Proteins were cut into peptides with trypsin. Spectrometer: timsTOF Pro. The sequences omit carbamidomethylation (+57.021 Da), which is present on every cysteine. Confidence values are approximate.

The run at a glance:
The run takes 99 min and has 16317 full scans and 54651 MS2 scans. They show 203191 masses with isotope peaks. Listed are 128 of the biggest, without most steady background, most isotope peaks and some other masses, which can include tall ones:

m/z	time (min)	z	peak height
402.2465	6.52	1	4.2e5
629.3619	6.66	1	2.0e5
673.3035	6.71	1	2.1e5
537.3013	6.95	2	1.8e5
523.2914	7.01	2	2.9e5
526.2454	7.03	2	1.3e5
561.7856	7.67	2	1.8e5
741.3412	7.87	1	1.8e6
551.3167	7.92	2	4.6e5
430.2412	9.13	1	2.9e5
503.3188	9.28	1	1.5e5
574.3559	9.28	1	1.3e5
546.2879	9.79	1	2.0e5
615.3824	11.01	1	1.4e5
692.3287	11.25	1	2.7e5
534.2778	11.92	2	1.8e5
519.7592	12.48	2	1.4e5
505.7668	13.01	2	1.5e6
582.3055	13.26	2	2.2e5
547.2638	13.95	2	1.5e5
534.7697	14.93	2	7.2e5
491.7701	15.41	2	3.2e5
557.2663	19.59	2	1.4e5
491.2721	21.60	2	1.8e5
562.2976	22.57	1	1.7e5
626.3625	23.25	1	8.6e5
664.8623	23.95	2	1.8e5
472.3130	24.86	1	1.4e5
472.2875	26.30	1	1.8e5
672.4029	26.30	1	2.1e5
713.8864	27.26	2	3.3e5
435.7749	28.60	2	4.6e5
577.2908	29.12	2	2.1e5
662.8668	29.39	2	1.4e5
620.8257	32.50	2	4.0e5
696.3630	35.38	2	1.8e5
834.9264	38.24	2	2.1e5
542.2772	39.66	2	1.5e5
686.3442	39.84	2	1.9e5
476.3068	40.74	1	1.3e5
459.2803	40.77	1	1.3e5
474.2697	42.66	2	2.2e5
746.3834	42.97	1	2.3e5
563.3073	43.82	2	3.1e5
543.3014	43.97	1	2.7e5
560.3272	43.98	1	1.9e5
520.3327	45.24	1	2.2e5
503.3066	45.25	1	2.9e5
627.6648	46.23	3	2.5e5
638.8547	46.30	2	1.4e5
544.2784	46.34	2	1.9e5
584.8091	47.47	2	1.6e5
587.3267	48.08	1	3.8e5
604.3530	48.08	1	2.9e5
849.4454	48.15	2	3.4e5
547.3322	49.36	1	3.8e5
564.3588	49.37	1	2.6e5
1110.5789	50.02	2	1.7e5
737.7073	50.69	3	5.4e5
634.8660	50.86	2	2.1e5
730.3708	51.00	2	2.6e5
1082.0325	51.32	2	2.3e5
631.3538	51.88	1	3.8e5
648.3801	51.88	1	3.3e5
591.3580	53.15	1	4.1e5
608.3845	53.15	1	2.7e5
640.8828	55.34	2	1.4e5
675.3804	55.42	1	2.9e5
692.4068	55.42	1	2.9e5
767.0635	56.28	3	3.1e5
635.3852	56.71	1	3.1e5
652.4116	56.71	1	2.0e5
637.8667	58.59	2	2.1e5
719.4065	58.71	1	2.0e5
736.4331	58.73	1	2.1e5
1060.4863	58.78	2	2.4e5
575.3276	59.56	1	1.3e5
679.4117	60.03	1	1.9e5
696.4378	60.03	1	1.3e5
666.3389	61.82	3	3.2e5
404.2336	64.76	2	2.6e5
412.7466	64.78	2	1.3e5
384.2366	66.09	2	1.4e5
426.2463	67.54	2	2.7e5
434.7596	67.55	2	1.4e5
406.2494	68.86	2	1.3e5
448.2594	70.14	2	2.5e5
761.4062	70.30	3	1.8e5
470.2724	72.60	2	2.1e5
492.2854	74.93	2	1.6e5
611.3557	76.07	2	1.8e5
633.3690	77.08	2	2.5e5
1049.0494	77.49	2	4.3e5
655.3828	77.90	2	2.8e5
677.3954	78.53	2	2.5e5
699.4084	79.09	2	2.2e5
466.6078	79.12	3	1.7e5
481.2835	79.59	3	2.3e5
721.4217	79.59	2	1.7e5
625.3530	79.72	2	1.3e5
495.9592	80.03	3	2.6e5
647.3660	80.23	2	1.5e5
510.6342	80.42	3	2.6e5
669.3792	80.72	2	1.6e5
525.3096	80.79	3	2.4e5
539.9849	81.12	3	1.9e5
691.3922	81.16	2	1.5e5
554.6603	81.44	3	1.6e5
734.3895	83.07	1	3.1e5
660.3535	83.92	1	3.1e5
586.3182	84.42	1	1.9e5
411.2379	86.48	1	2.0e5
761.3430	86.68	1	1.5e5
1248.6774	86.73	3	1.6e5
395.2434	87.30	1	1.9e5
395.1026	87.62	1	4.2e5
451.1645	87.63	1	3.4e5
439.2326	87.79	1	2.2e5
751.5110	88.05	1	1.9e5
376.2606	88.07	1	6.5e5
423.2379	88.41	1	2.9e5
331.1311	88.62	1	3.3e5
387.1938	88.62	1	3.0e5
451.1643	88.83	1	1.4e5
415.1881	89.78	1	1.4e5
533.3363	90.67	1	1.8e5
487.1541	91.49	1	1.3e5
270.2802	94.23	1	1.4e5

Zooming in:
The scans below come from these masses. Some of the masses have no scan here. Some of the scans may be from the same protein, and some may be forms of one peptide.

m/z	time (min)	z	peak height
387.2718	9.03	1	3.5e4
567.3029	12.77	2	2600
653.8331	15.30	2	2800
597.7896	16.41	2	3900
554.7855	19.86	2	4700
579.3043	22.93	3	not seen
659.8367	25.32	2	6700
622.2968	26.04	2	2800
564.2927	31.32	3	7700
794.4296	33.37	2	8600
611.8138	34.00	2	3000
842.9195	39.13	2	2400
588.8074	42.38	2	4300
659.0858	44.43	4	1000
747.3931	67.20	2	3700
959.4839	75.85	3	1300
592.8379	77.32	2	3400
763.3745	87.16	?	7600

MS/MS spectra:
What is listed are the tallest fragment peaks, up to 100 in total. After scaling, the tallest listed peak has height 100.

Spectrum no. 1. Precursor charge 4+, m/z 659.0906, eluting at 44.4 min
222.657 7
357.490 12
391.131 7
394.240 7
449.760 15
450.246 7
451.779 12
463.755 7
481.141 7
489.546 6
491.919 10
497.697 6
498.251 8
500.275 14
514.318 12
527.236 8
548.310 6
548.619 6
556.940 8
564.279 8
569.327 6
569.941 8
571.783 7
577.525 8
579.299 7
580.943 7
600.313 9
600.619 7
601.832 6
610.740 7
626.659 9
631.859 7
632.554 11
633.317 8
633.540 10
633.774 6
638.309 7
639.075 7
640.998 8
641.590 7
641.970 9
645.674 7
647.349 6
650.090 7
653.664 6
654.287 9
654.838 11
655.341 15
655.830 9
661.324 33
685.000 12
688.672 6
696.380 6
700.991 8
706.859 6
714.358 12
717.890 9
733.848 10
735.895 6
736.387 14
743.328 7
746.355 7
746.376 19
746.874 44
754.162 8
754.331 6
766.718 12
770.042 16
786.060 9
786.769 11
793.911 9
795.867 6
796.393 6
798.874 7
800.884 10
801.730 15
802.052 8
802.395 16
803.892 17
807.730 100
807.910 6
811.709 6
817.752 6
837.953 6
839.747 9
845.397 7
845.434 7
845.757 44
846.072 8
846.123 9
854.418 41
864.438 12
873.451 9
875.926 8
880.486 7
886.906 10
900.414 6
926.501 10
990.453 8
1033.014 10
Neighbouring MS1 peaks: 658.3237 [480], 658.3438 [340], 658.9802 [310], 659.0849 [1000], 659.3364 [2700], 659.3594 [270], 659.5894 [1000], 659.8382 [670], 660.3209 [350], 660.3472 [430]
Putative IDs: {"VLNDKWGITDGLM[Oxidation]TTVHSTTATQK": 0.90}
Fragment ions: b8(2+) 463.755 | y5 548.310 | y16(3+) 569.941 | y11-17(2+) 579.299 | b11(2+) 600.313 | y18(3+) 626.659 | b17(3+) 633.317 | parent-17(4+) 654.838 | y12(2+) 661.324 | y19(3+) 688.672 | y7 736.387 | y14(2+) 746.376 | b7-17 796.393 | y15(2+) 803.892 | y22(3+) 807.730 | y16-18(2+) 845.397 | y23(3+) 845.434 | y16(2+) 854.418 | y8 873.451 | b8 926.501

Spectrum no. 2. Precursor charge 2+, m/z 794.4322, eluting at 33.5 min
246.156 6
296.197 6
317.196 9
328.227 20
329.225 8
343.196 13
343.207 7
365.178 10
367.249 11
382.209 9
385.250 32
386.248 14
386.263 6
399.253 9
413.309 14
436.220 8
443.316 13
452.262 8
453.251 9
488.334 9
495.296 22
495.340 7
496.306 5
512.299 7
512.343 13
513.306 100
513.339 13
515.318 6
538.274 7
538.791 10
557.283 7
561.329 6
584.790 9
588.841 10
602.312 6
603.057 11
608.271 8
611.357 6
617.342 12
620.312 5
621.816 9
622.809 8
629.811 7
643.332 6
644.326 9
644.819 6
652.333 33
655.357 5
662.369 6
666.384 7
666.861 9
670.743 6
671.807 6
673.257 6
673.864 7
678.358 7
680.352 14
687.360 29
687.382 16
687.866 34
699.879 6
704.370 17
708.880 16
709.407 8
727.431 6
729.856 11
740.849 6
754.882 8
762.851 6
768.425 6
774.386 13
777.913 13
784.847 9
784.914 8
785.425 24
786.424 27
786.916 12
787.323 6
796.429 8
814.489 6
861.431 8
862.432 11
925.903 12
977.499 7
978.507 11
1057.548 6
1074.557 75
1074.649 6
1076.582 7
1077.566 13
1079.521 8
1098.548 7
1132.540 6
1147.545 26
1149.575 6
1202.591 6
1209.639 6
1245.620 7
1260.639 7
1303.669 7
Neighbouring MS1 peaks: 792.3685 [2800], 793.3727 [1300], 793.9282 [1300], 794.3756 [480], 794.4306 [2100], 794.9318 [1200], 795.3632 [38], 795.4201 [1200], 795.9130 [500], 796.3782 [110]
Putative IDs: {"TIIIANTSNM[Oxidation]PVAAR": 0.99}
Fragment ions: y2 246.156 | y3 317.196 | b3 328.227 | b5 512.343 | y5 513.306 | y12-18(2+) 621.816 | y6-17 643.332 | y13-18(2+) 678.358 | y13(2+) 687.360 | y13(2+) M+1 687.866 | b7 727.431 | y7 774.386 | parent-18(2+) 785.425 | y8 861.431 | b10-18 1057.548 | y11 1147.545 | y12 1260.639

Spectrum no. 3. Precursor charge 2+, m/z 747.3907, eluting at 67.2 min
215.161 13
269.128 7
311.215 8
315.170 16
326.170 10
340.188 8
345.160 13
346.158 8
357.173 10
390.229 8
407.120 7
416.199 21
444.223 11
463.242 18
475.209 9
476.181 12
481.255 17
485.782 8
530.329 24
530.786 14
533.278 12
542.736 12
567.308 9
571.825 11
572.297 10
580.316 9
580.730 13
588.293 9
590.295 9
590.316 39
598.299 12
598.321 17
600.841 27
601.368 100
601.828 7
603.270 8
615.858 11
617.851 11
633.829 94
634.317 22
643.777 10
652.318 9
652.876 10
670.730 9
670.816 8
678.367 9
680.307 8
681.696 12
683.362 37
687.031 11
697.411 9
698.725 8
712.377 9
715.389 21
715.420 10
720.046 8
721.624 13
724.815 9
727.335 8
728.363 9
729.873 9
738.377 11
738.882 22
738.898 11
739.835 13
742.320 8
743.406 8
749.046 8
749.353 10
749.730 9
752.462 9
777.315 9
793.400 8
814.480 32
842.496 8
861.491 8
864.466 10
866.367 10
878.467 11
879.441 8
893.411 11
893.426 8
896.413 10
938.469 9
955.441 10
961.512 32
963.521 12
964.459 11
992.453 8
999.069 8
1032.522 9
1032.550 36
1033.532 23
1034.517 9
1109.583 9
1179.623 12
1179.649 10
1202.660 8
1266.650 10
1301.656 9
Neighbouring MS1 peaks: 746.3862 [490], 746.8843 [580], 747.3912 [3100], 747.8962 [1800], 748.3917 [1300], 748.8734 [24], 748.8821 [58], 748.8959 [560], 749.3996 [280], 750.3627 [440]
Putative IDs: {"GAVSFAM[Oxidation]NVAEILR": 0.99}
Fragment ions: b4 315.170 | b5-18 444.223 | y8(2+) 481.255 | y4 530.329 | b6 533.278 | y10(2+) 590.316 | y5 601.368 | y11-64(2+) 601.828 | y11(2+) 633.829 | b7 680.307 | y12(2+) 683.362 | parent-64(2+) 715.389 | parent-18(2+) 738.377 | parent-17(2+) 738.882 | b8-17 777.315 | y7 814.480 | b9 893.426 | y8 961.512 | b10 964.459 | y9 1032.550 | y10 1179.623 | y11-64 1202.660 | y11 1266.650 | b13-18 1301.656

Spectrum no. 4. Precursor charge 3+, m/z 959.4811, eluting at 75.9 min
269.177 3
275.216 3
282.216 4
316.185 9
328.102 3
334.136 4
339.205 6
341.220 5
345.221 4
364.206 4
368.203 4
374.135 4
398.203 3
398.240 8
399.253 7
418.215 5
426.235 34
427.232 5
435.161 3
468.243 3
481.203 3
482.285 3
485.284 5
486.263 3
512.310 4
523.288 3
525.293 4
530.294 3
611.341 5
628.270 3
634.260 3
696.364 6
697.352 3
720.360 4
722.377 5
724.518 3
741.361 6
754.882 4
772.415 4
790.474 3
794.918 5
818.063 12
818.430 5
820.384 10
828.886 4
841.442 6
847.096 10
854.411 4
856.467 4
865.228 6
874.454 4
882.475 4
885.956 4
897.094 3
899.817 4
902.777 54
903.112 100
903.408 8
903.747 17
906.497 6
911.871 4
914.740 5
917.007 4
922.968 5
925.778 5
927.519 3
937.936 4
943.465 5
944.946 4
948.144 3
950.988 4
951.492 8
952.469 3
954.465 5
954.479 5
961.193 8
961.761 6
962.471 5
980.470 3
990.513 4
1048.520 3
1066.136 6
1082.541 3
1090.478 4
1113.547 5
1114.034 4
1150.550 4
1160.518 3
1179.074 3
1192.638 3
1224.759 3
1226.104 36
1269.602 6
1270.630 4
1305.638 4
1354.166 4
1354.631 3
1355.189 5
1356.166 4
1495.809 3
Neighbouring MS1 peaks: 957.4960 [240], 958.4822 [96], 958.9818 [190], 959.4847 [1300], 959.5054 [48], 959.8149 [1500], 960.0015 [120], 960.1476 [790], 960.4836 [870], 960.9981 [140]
Putative IDs: no peptide assigned

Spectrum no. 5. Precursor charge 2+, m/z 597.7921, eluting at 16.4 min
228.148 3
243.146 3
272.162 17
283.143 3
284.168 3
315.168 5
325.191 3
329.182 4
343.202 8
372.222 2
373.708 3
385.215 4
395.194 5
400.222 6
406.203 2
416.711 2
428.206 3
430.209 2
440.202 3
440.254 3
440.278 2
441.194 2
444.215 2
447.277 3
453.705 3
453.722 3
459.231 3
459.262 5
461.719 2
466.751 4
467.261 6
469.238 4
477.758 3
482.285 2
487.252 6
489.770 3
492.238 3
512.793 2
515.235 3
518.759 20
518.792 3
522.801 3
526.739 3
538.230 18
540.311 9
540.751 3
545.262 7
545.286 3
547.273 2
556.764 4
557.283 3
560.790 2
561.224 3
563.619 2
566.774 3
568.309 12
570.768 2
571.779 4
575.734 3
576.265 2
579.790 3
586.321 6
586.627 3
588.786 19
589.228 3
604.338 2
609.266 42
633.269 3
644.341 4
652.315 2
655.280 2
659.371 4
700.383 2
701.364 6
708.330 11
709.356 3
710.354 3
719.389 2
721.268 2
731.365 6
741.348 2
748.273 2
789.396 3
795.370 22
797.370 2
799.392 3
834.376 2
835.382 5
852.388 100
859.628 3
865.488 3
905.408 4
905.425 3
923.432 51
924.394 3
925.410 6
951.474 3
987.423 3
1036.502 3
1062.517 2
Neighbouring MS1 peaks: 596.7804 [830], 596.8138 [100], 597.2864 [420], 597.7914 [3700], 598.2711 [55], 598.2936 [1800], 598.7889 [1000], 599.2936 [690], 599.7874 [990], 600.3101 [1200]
Putative IDs: {"SALAGSVATM[Oxidation]DR": 0.99}
Fragment ions: b3 272.162 | int AGSV 315.168 | b4-18 325.191 | int LAGS 329.182 | b4 343.202 | a5 372.222 | b5 400.222 | y9-17(2+) 453.705 | b6-18 469.238 | b6 487.252 | y10(2+) 518.759 | y4 538.230 | b7-18 568.309 | b7 586.321 | parent-18(2+) 588.786 | y5 609.266 | y6-64 644.341 | y6 708.330 | y7-64 731.365 | y7 795.370 | y8-18 834.376 | y8 852.388 | y9-18 905.408 | y9 923.432 | y10 1036.502

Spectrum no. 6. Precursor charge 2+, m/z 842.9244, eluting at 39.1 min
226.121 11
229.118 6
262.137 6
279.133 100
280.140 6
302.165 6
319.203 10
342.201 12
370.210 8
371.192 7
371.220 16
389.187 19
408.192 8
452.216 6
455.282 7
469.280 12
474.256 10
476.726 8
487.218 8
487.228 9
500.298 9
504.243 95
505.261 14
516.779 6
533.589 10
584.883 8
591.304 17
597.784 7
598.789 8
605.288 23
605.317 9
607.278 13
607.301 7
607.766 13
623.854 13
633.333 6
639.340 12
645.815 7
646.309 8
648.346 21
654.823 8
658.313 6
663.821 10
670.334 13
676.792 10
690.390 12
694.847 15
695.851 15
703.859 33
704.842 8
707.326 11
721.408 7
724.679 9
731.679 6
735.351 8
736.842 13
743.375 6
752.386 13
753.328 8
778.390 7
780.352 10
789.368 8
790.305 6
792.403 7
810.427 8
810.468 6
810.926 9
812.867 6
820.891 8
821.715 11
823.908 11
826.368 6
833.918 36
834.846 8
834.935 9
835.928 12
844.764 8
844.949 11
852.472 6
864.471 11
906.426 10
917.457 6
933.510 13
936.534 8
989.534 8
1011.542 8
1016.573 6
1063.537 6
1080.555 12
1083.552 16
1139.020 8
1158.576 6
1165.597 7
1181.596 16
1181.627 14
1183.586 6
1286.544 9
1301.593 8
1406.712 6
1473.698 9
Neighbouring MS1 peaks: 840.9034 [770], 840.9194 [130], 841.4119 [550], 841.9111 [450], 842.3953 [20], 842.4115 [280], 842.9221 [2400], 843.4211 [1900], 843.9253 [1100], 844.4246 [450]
Putative IDs: {"VIEIQHNVM[Oxidation]TPQPY": 0.98}
Fragment ions: y2 279.133 | b3 342.201 | int EIQ 371.192 | b4 455.282 | y4-17 487.218 | y4 504.243 | b10(2+) 591.304 | y5 605.288 | y10-17(2+) 607.278 | y11-17(2+) 663.821 | b12-18(2+) 694.847 | b12(2+) 703.859 | y12-64(2+) 704.842 | y12(2+) 736.842 | b13-18(2+) 743.375 | b13(2+) 752.386 | parent-64(2+) 810.926 | parent-18(2+) 833.918 | b8 933.510 | b9-17 1063.537 | b9 1080.555 | b10 1181.596 | b12 1406.712

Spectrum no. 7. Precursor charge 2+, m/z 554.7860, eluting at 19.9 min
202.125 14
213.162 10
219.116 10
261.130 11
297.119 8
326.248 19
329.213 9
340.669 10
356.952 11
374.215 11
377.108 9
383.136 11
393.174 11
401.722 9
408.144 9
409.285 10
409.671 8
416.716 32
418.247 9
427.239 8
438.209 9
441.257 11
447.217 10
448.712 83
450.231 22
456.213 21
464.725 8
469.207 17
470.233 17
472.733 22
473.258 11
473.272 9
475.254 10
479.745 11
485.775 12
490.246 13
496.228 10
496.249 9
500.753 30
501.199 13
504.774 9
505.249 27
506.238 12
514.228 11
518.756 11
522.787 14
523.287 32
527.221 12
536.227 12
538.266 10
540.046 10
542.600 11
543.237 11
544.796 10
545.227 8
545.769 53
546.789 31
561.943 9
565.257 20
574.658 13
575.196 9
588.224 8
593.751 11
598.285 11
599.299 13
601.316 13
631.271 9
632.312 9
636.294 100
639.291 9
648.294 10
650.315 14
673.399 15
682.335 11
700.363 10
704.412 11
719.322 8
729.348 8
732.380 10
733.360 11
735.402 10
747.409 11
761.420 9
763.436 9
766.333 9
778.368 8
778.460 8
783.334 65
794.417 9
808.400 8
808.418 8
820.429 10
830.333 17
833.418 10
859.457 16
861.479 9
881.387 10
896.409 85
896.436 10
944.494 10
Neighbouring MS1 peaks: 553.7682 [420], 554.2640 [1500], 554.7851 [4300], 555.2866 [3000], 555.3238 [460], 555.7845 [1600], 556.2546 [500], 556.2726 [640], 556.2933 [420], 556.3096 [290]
Putative IDs: {"VLLM[Oxidation]ADSTSR": 0.99}
Fragment ions: b2 213.162 | b3 326.248 | y8(2+) 448.712 | y4 450.231 | b4 473.272 | y9-18(2+) 496.249 | y9(2+) 505.249 | parent-64(2+) 522.787 | y5 565.257 | y6 636.294 | y7 783.334 | y8 896.409

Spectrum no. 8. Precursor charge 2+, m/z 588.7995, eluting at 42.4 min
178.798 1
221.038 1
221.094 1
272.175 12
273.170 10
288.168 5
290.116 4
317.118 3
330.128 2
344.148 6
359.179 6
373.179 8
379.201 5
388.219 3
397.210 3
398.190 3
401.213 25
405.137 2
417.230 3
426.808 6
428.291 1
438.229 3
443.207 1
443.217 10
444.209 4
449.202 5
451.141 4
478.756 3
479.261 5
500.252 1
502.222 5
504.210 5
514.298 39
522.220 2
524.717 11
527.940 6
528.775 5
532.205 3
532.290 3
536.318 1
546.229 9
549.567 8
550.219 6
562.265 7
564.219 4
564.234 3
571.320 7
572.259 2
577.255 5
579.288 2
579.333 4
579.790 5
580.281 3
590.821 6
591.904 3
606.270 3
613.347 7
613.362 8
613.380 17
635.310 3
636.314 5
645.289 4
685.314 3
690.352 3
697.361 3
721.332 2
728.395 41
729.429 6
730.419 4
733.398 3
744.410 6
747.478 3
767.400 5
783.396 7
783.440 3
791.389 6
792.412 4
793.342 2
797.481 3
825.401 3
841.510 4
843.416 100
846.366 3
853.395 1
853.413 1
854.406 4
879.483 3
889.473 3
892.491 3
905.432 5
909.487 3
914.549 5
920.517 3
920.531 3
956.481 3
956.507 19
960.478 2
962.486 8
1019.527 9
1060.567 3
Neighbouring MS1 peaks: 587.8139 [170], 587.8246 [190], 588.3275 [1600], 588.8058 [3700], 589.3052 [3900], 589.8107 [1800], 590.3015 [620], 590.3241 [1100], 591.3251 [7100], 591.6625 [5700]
Putative IDs: {"GYIDDVIEPR": 0.99}
Fragment ions: b2 221.094 | y2 272.175 | int DDV 330.128 | int IDD 344.148 | y3 401.213 | int IDDV 443.217 | b4 449.202 | y8(2+) 478.756 | y4 514.298 | b5-18 546.229 | b5 564.234 | parent-18(2+) 579.790 | parent-17(2+) 580.281 | y5 613.362 | b6-18 645.289 | y6 728.395 | y7-18 825.401 | y7 843.416 | b8 905.432 | y8 956.507

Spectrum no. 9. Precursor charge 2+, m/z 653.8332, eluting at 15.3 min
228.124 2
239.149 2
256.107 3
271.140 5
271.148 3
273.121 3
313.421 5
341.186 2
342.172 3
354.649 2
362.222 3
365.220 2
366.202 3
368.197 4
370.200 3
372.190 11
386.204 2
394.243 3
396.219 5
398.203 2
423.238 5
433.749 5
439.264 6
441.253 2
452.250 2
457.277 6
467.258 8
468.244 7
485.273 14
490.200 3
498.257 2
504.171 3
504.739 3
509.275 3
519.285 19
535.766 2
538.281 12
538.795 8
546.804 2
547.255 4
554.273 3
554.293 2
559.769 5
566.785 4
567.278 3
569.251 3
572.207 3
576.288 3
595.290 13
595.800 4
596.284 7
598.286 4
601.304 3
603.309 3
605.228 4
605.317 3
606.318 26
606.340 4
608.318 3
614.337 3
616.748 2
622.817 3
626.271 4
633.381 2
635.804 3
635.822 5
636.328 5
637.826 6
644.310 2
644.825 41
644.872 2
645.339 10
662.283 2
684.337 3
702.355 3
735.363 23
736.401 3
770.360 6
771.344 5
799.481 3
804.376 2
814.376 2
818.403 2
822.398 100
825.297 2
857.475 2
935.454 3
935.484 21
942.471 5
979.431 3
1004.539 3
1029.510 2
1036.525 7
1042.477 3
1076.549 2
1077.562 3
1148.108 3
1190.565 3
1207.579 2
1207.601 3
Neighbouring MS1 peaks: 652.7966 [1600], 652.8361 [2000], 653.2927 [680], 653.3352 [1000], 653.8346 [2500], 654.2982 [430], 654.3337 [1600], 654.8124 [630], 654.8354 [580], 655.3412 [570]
Putative IDs: {"VGNTLSESGTVSR": 0.99}
Fragment ions: b3 271.140 | int GNT 273.121 | b4 372.190 | int GNTL 386.204 | a5 457.277 | b5-18 467.258 | y9(2+) 468.244 | b5 485.273 | y5 519.285 | b6-18 554.293 | y11-18(2+) 566.785 | y11-17(2+) 567.278 | y12-18(2+) 595.290 | y6 606.318 | parent-18(2+) 644.825 | y7 735.363 | b8-18 770.360 | b8-17 771.344 | y8-18 804.376 | y8 822.398 | y9 935.484 | y10 1036.525 | y12-17 1190.565 | y12 1207.601

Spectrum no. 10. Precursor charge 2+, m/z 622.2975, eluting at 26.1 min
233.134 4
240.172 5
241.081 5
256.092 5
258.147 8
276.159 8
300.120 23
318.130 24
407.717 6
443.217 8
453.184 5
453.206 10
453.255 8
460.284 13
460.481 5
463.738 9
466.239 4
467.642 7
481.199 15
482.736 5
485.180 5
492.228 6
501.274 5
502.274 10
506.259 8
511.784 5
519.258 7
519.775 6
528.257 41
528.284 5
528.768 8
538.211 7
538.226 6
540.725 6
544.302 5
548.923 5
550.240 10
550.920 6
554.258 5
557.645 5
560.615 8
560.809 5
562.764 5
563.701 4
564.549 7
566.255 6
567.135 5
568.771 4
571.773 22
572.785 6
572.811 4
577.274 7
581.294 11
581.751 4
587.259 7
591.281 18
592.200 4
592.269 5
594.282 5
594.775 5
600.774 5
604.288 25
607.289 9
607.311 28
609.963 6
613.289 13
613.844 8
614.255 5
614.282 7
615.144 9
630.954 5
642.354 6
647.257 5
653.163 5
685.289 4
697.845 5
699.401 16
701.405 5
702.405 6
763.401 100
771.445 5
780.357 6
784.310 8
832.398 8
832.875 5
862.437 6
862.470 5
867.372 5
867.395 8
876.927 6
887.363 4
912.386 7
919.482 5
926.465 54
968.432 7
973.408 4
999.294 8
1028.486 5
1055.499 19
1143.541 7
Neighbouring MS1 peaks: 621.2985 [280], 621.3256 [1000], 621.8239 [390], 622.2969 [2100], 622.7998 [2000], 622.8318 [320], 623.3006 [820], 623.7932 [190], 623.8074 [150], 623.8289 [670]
Putative IDs: {"TSEYGVM[Oxidation]LAEK": 0.99}
Fragment ions: y2-18 258.147 | y2 276.159 | b3-18 300.120 | b3 318.130 | y4 460.284 | y8(2+) 463.738 | b4 481.199 | y9-18(2+) 519.258 | y9(2+) 528.257 | b5 538.211 | y10-18(2+) 562.764 | y10(2+) 571.773 | y5 607.311 | parent-18(2+) 613.289 | y7-64 699.401 | y7 763.401 | b7 784.310 | y8-64 862.470 | y8 926.465 | b9 968.432 | y9 1055.499

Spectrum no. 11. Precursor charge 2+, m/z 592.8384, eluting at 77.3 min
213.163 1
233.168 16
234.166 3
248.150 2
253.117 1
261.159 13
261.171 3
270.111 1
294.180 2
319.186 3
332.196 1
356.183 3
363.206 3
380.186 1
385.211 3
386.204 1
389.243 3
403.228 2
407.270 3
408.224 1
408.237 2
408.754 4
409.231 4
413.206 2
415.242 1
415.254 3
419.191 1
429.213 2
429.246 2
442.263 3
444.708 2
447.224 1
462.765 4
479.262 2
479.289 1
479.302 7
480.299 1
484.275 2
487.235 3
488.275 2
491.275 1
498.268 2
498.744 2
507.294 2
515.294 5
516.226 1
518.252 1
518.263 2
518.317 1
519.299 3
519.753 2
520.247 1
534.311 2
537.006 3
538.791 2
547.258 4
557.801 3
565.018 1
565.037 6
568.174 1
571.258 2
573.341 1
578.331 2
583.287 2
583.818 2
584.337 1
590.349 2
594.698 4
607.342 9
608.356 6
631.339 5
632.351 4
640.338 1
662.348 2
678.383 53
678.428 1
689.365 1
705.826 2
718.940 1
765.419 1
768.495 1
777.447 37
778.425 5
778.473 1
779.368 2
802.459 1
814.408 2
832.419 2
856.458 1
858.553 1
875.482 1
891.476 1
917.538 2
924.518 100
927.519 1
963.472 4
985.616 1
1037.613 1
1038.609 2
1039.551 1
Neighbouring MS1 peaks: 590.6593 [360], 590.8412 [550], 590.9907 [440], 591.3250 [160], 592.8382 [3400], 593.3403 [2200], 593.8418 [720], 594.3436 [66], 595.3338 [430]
Putative IDs: {"VLPPAEAVFNK": 0.85, "something unlisted": 0.15}
Fragment ions: b2 213.163 | y2 261.159 | b4 407.270 | y3 408.224 | int EAVF 447.224 | y4 507.294 | y5 578.331 | b6 607.342 | b7 678.383 | y6-18 689.365 | b8 777.447 | y7 778.425 | b9 924.518

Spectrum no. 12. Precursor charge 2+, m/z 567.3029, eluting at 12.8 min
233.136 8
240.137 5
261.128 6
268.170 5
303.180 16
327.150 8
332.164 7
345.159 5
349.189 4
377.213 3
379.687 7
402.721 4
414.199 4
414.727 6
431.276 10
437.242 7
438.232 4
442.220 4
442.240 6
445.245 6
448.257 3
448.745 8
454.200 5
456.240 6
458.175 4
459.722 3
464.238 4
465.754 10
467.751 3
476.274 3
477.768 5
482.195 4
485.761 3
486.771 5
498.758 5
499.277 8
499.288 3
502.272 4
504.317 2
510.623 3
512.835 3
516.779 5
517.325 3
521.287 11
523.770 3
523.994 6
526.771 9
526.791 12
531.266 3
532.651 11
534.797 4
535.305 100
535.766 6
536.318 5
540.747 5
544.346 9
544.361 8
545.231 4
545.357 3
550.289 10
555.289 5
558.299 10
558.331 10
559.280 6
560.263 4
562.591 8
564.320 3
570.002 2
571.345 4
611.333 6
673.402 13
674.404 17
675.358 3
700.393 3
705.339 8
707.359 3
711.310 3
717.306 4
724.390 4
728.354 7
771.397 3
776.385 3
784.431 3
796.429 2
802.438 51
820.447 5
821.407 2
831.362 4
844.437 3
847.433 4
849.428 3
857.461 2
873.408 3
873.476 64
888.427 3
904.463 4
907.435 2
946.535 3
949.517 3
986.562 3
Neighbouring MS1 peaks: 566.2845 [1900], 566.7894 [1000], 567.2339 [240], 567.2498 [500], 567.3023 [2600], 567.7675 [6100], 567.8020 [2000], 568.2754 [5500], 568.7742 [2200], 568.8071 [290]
Putative IDs: {"M[Oxidation]LAEELKQR": 0.99}
Fragment ions: a2 233.136 | b2 261.128 | y2 303.180 | b3 332.164 | y3 431.276 | y7(2+) 437.242 | int ELKQ 499.288 | parent-64(2+) 535.305 | y4 544.361 | parent-18(2+) 558.299 | y5 673.402 | y6-18 784.431 | y6 802.438 | y7 873.476 | y8 986.562

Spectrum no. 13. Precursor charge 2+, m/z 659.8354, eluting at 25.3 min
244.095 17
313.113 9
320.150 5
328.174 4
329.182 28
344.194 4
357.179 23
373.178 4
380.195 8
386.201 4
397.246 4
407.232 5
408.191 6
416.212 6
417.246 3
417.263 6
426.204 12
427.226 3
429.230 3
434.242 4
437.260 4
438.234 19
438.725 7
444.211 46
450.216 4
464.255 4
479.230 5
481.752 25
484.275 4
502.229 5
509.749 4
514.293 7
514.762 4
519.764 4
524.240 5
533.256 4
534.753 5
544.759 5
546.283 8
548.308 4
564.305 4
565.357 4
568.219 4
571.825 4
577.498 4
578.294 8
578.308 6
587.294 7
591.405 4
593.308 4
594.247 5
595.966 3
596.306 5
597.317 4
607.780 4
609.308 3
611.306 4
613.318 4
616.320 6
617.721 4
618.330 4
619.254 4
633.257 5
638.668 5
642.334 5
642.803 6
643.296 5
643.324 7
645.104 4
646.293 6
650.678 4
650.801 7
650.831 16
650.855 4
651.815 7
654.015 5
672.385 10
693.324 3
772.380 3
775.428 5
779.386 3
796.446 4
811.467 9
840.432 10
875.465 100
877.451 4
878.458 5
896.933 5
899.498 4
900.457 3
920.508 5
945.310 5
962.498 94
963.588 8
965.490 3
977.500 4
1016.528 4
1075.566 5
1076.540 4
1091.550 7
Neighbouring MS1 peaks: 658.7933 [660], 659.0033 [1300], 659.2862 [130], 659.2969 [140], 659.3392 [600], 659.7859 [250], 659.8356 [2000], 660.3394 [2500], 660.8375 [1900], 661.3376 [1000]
Putative IDs: {"AGDISPTVVAGGM[Oxidation]K": 0.70, "something unlisted": 0.30}
Fragment ions: b3 244.095 | a4 329.182 | y4-64 344.194 | b4 357.179 | int PTVV 397.246 | y4 408.191 | a5 416.212 | b5-18 426.204 | y9-18(2+) 429.230 | y9(2+) 438.234 | b5 444.211 | y5 479.230 | y10(2+) 481.752 | y6 578.294 | y12-17(2+) 587.294 | parent-18(2+) 650.831 | y9-64 811.467 | b9 840.432 | y9 875.465 | y10 962.498 | y11 1075.566

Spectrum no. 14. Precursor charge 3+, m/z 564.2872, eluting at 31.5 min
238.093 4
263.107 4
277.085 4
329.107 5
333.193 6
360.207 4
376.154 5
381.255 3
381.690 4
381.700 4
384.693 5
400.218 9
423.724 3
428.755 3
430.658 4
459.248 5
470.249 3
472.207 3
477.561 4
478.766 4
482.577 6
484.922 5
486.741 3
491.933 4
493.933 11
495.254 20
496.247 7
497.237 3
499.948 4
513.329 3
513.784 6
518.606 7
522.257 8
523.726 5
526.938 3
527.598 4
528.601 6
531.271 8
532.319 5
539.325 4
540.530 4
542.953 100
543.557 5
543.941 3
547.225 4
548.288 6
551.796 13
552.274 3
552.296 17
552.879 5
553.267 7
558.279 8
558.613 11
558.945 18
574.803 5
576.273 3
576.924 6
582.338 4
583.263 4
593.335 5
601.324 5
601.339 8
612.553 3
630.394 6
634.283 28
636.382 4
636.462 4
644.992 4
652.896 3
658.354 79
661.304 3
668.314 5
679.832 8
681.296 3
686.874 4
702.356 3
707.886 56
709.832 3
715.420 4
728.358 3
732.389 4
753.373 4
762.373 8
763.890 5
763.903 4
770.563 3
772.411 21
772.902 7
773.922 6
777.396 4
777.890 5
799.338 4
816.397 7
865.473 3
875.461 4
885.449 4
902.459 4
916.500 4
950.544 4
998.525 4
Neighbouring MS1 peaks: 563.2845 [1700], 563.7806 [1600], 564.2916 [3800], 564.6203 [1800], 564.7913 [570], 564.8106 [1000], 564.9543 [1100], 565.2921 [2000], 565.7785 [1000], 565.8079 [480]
Putative IDs: {"M[Oxidation]EVNVLNIKGEDTGR": 0.99}
Fragment ions: b2 277.085 | y3 333.193 | b3 376.154 | y7(2+) 381.690 | y9-17(2+) 486.741 | y9(2+) 495.254 | parent-64(3+) 542.953 | y10(2+) 551.796 | y10(2+) M+1 552.296 | parent-18(3+) 558.279 | parent-17(3+) 558.613 | parent-17(3+) M+1 558.945 | y11(2+) 601.324 | y6 634.283 | y12(2+) 658.354 | b12(2+) 679.832 | b6 702.356 | y13(2+) 707.886 | y7 762.373 | y14-17(2+) 763.890 | y14(2+) 772.411 | b7 816.397 | b8-64 865.473 | y8 875.461

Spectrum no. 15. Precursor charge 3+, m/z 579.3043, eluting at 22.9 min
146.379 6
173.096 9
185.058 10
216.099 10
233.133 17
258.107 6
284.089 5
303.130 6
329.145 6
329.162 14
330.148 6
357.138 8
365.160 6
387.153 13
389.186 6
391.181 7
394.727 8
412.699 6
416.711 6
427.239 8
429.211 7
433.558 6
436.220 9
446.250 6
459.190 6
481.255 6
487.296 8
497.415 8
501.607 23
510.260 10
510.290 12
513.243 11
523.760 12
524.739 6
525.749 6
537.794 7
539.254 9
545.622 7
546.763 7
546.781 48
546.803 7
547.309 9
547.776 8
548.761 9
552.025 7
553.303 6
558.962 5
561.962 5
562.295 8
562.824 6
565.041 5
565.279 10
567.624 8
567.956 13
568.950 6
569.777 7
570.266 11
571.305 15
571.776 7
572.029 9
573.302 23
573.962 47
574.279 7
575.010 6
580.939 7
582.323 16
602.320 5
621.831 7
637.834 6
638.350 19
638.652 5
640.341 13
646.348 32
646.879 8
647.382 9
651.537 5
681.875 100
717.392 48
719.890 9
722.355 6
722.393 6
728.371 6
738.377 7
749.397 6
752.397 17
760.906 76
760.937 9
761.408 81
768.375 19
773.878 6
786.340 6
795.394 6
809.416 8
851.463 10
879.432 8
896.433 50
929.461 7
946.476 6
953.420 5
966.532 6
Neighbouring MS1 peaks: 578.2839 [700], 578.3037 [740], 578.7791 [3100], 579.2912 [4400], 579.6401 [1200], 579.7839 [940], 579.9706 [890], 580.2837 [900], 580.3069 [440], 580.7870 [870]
Putative IDs: {"TNSAAQAQILAKDYNK": 0.99}
Fragment ions: b2 216.099 | b3 303.130 | b4-17 357.138 | y9-18(2+) 537.794 | y4 539.254 | y15(3+) 545.622 | y9(2+) 546.803 | y9(2+) M+1 547.309 | parent-18(3+) 573.302 | y10(2+) 582.323 | y11-17(2+) 637.834 | y11(2+) 646.348 | y12(2+) 681.875 | y13(2+) 717.392 | y6 738.377 | y14-17(2+) 752.397 | y14(2+) 760.906 | y14(2+) M+1 761.408 | b15(2+) 795.394 | y15-17(2+) 809.416 | y7 851.463

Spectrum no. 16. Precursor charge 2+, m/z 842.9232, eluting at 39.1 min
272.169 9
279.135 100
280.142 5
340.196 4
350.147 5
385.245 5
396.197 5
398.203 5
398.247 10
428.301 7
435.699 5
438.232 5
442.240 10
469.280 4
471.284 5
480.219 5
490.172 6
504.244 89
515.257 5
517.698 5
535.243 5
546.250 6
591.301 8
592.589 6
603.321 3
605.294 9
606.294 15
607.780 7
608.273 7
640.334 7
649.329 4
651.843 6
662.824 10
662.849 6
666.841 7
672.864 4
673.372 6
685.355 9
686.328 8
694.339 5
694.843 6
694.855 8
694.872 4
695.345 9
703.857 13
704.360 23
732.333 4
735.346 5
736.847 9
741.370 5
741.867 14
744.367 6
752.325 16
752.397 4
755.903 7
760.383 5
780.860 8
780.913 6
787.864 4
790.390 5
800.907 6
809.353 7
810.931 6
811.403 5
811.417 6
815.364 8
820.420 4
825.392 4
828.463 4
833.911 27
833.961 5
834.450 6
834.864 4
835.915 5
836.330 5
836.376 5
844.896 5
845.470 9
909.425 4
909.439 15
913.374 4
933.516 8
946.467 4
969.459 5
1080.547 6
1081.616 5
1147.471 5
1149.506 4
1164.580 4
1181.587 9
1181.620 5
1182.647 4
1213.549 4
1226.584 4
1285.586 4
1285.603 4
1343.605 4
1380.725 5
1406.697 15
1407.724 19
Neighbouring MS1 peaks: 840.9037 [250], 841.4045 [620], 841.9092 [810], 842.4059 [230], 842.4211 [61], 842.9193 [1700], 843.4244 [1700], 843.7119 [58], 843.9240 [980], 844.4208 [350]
The same precursor as scan 6 and at about the same time. The peaks in common include scan 6's b10(2+), b12, b12(2+), b13(2+), y2, y4, y5 and y12(2+).
Putative IDs: {"VIEIQHNVM[Oxidation]TPQPY": 0.99}
Fragment ions: y2 279.135 | y4 504.244 | b10(2+) 591.301 | y5 605.294 | b12-18(2+) 694.855 | b12-17(2+) 695.345 | b12(2+) 703.857 | y12(2+) 736.847 | y6 752.325 | b13(2+) 752.397 | parent-18(2+) 833.911 | b7 834.450 | b8 933.516 | b9 1080.547 | b10-17 1164.580 | b10 1181.587 | y10-17 1213.549 | b12 1406.697

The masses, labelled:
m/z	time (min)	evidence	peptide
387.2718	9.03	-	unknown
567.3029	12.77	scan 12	M[Oxidation]LAEELKQR
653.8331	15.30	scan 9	VGNTLSESGTVSR
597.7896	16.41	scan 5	SALAGSVATM[Oxidation]DR
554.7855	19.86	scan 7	VLLM[Oxidation]ADSTSR
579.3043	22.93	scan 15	TNSAAQAQILAKDYNK
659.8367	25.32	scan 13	AGDISPTVVAGGM[Oxidation]K (uncertain)
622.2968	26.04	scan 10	TSEYGVM[Oxidation]LAEK
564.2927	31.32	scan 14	M[Oxidation]EVNVLNIKGEDTGR
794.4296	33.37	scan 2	TIIIANTSNM[Oxidation]PVAAR
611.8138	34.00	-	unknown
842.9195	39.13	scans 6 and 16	VIEIQHNVM[Oxidation]TPQPY
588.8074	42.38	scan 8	GYIDDVIEPR
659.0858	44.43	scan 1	VLNDKWGITDGLM[Oxidation]TTVHSTTATQK
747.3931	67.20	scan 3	GAVSFAM[Oxidation]NVAEILR
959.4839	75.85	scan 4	unknown
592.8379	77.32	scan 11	VLPPAEAVFNK
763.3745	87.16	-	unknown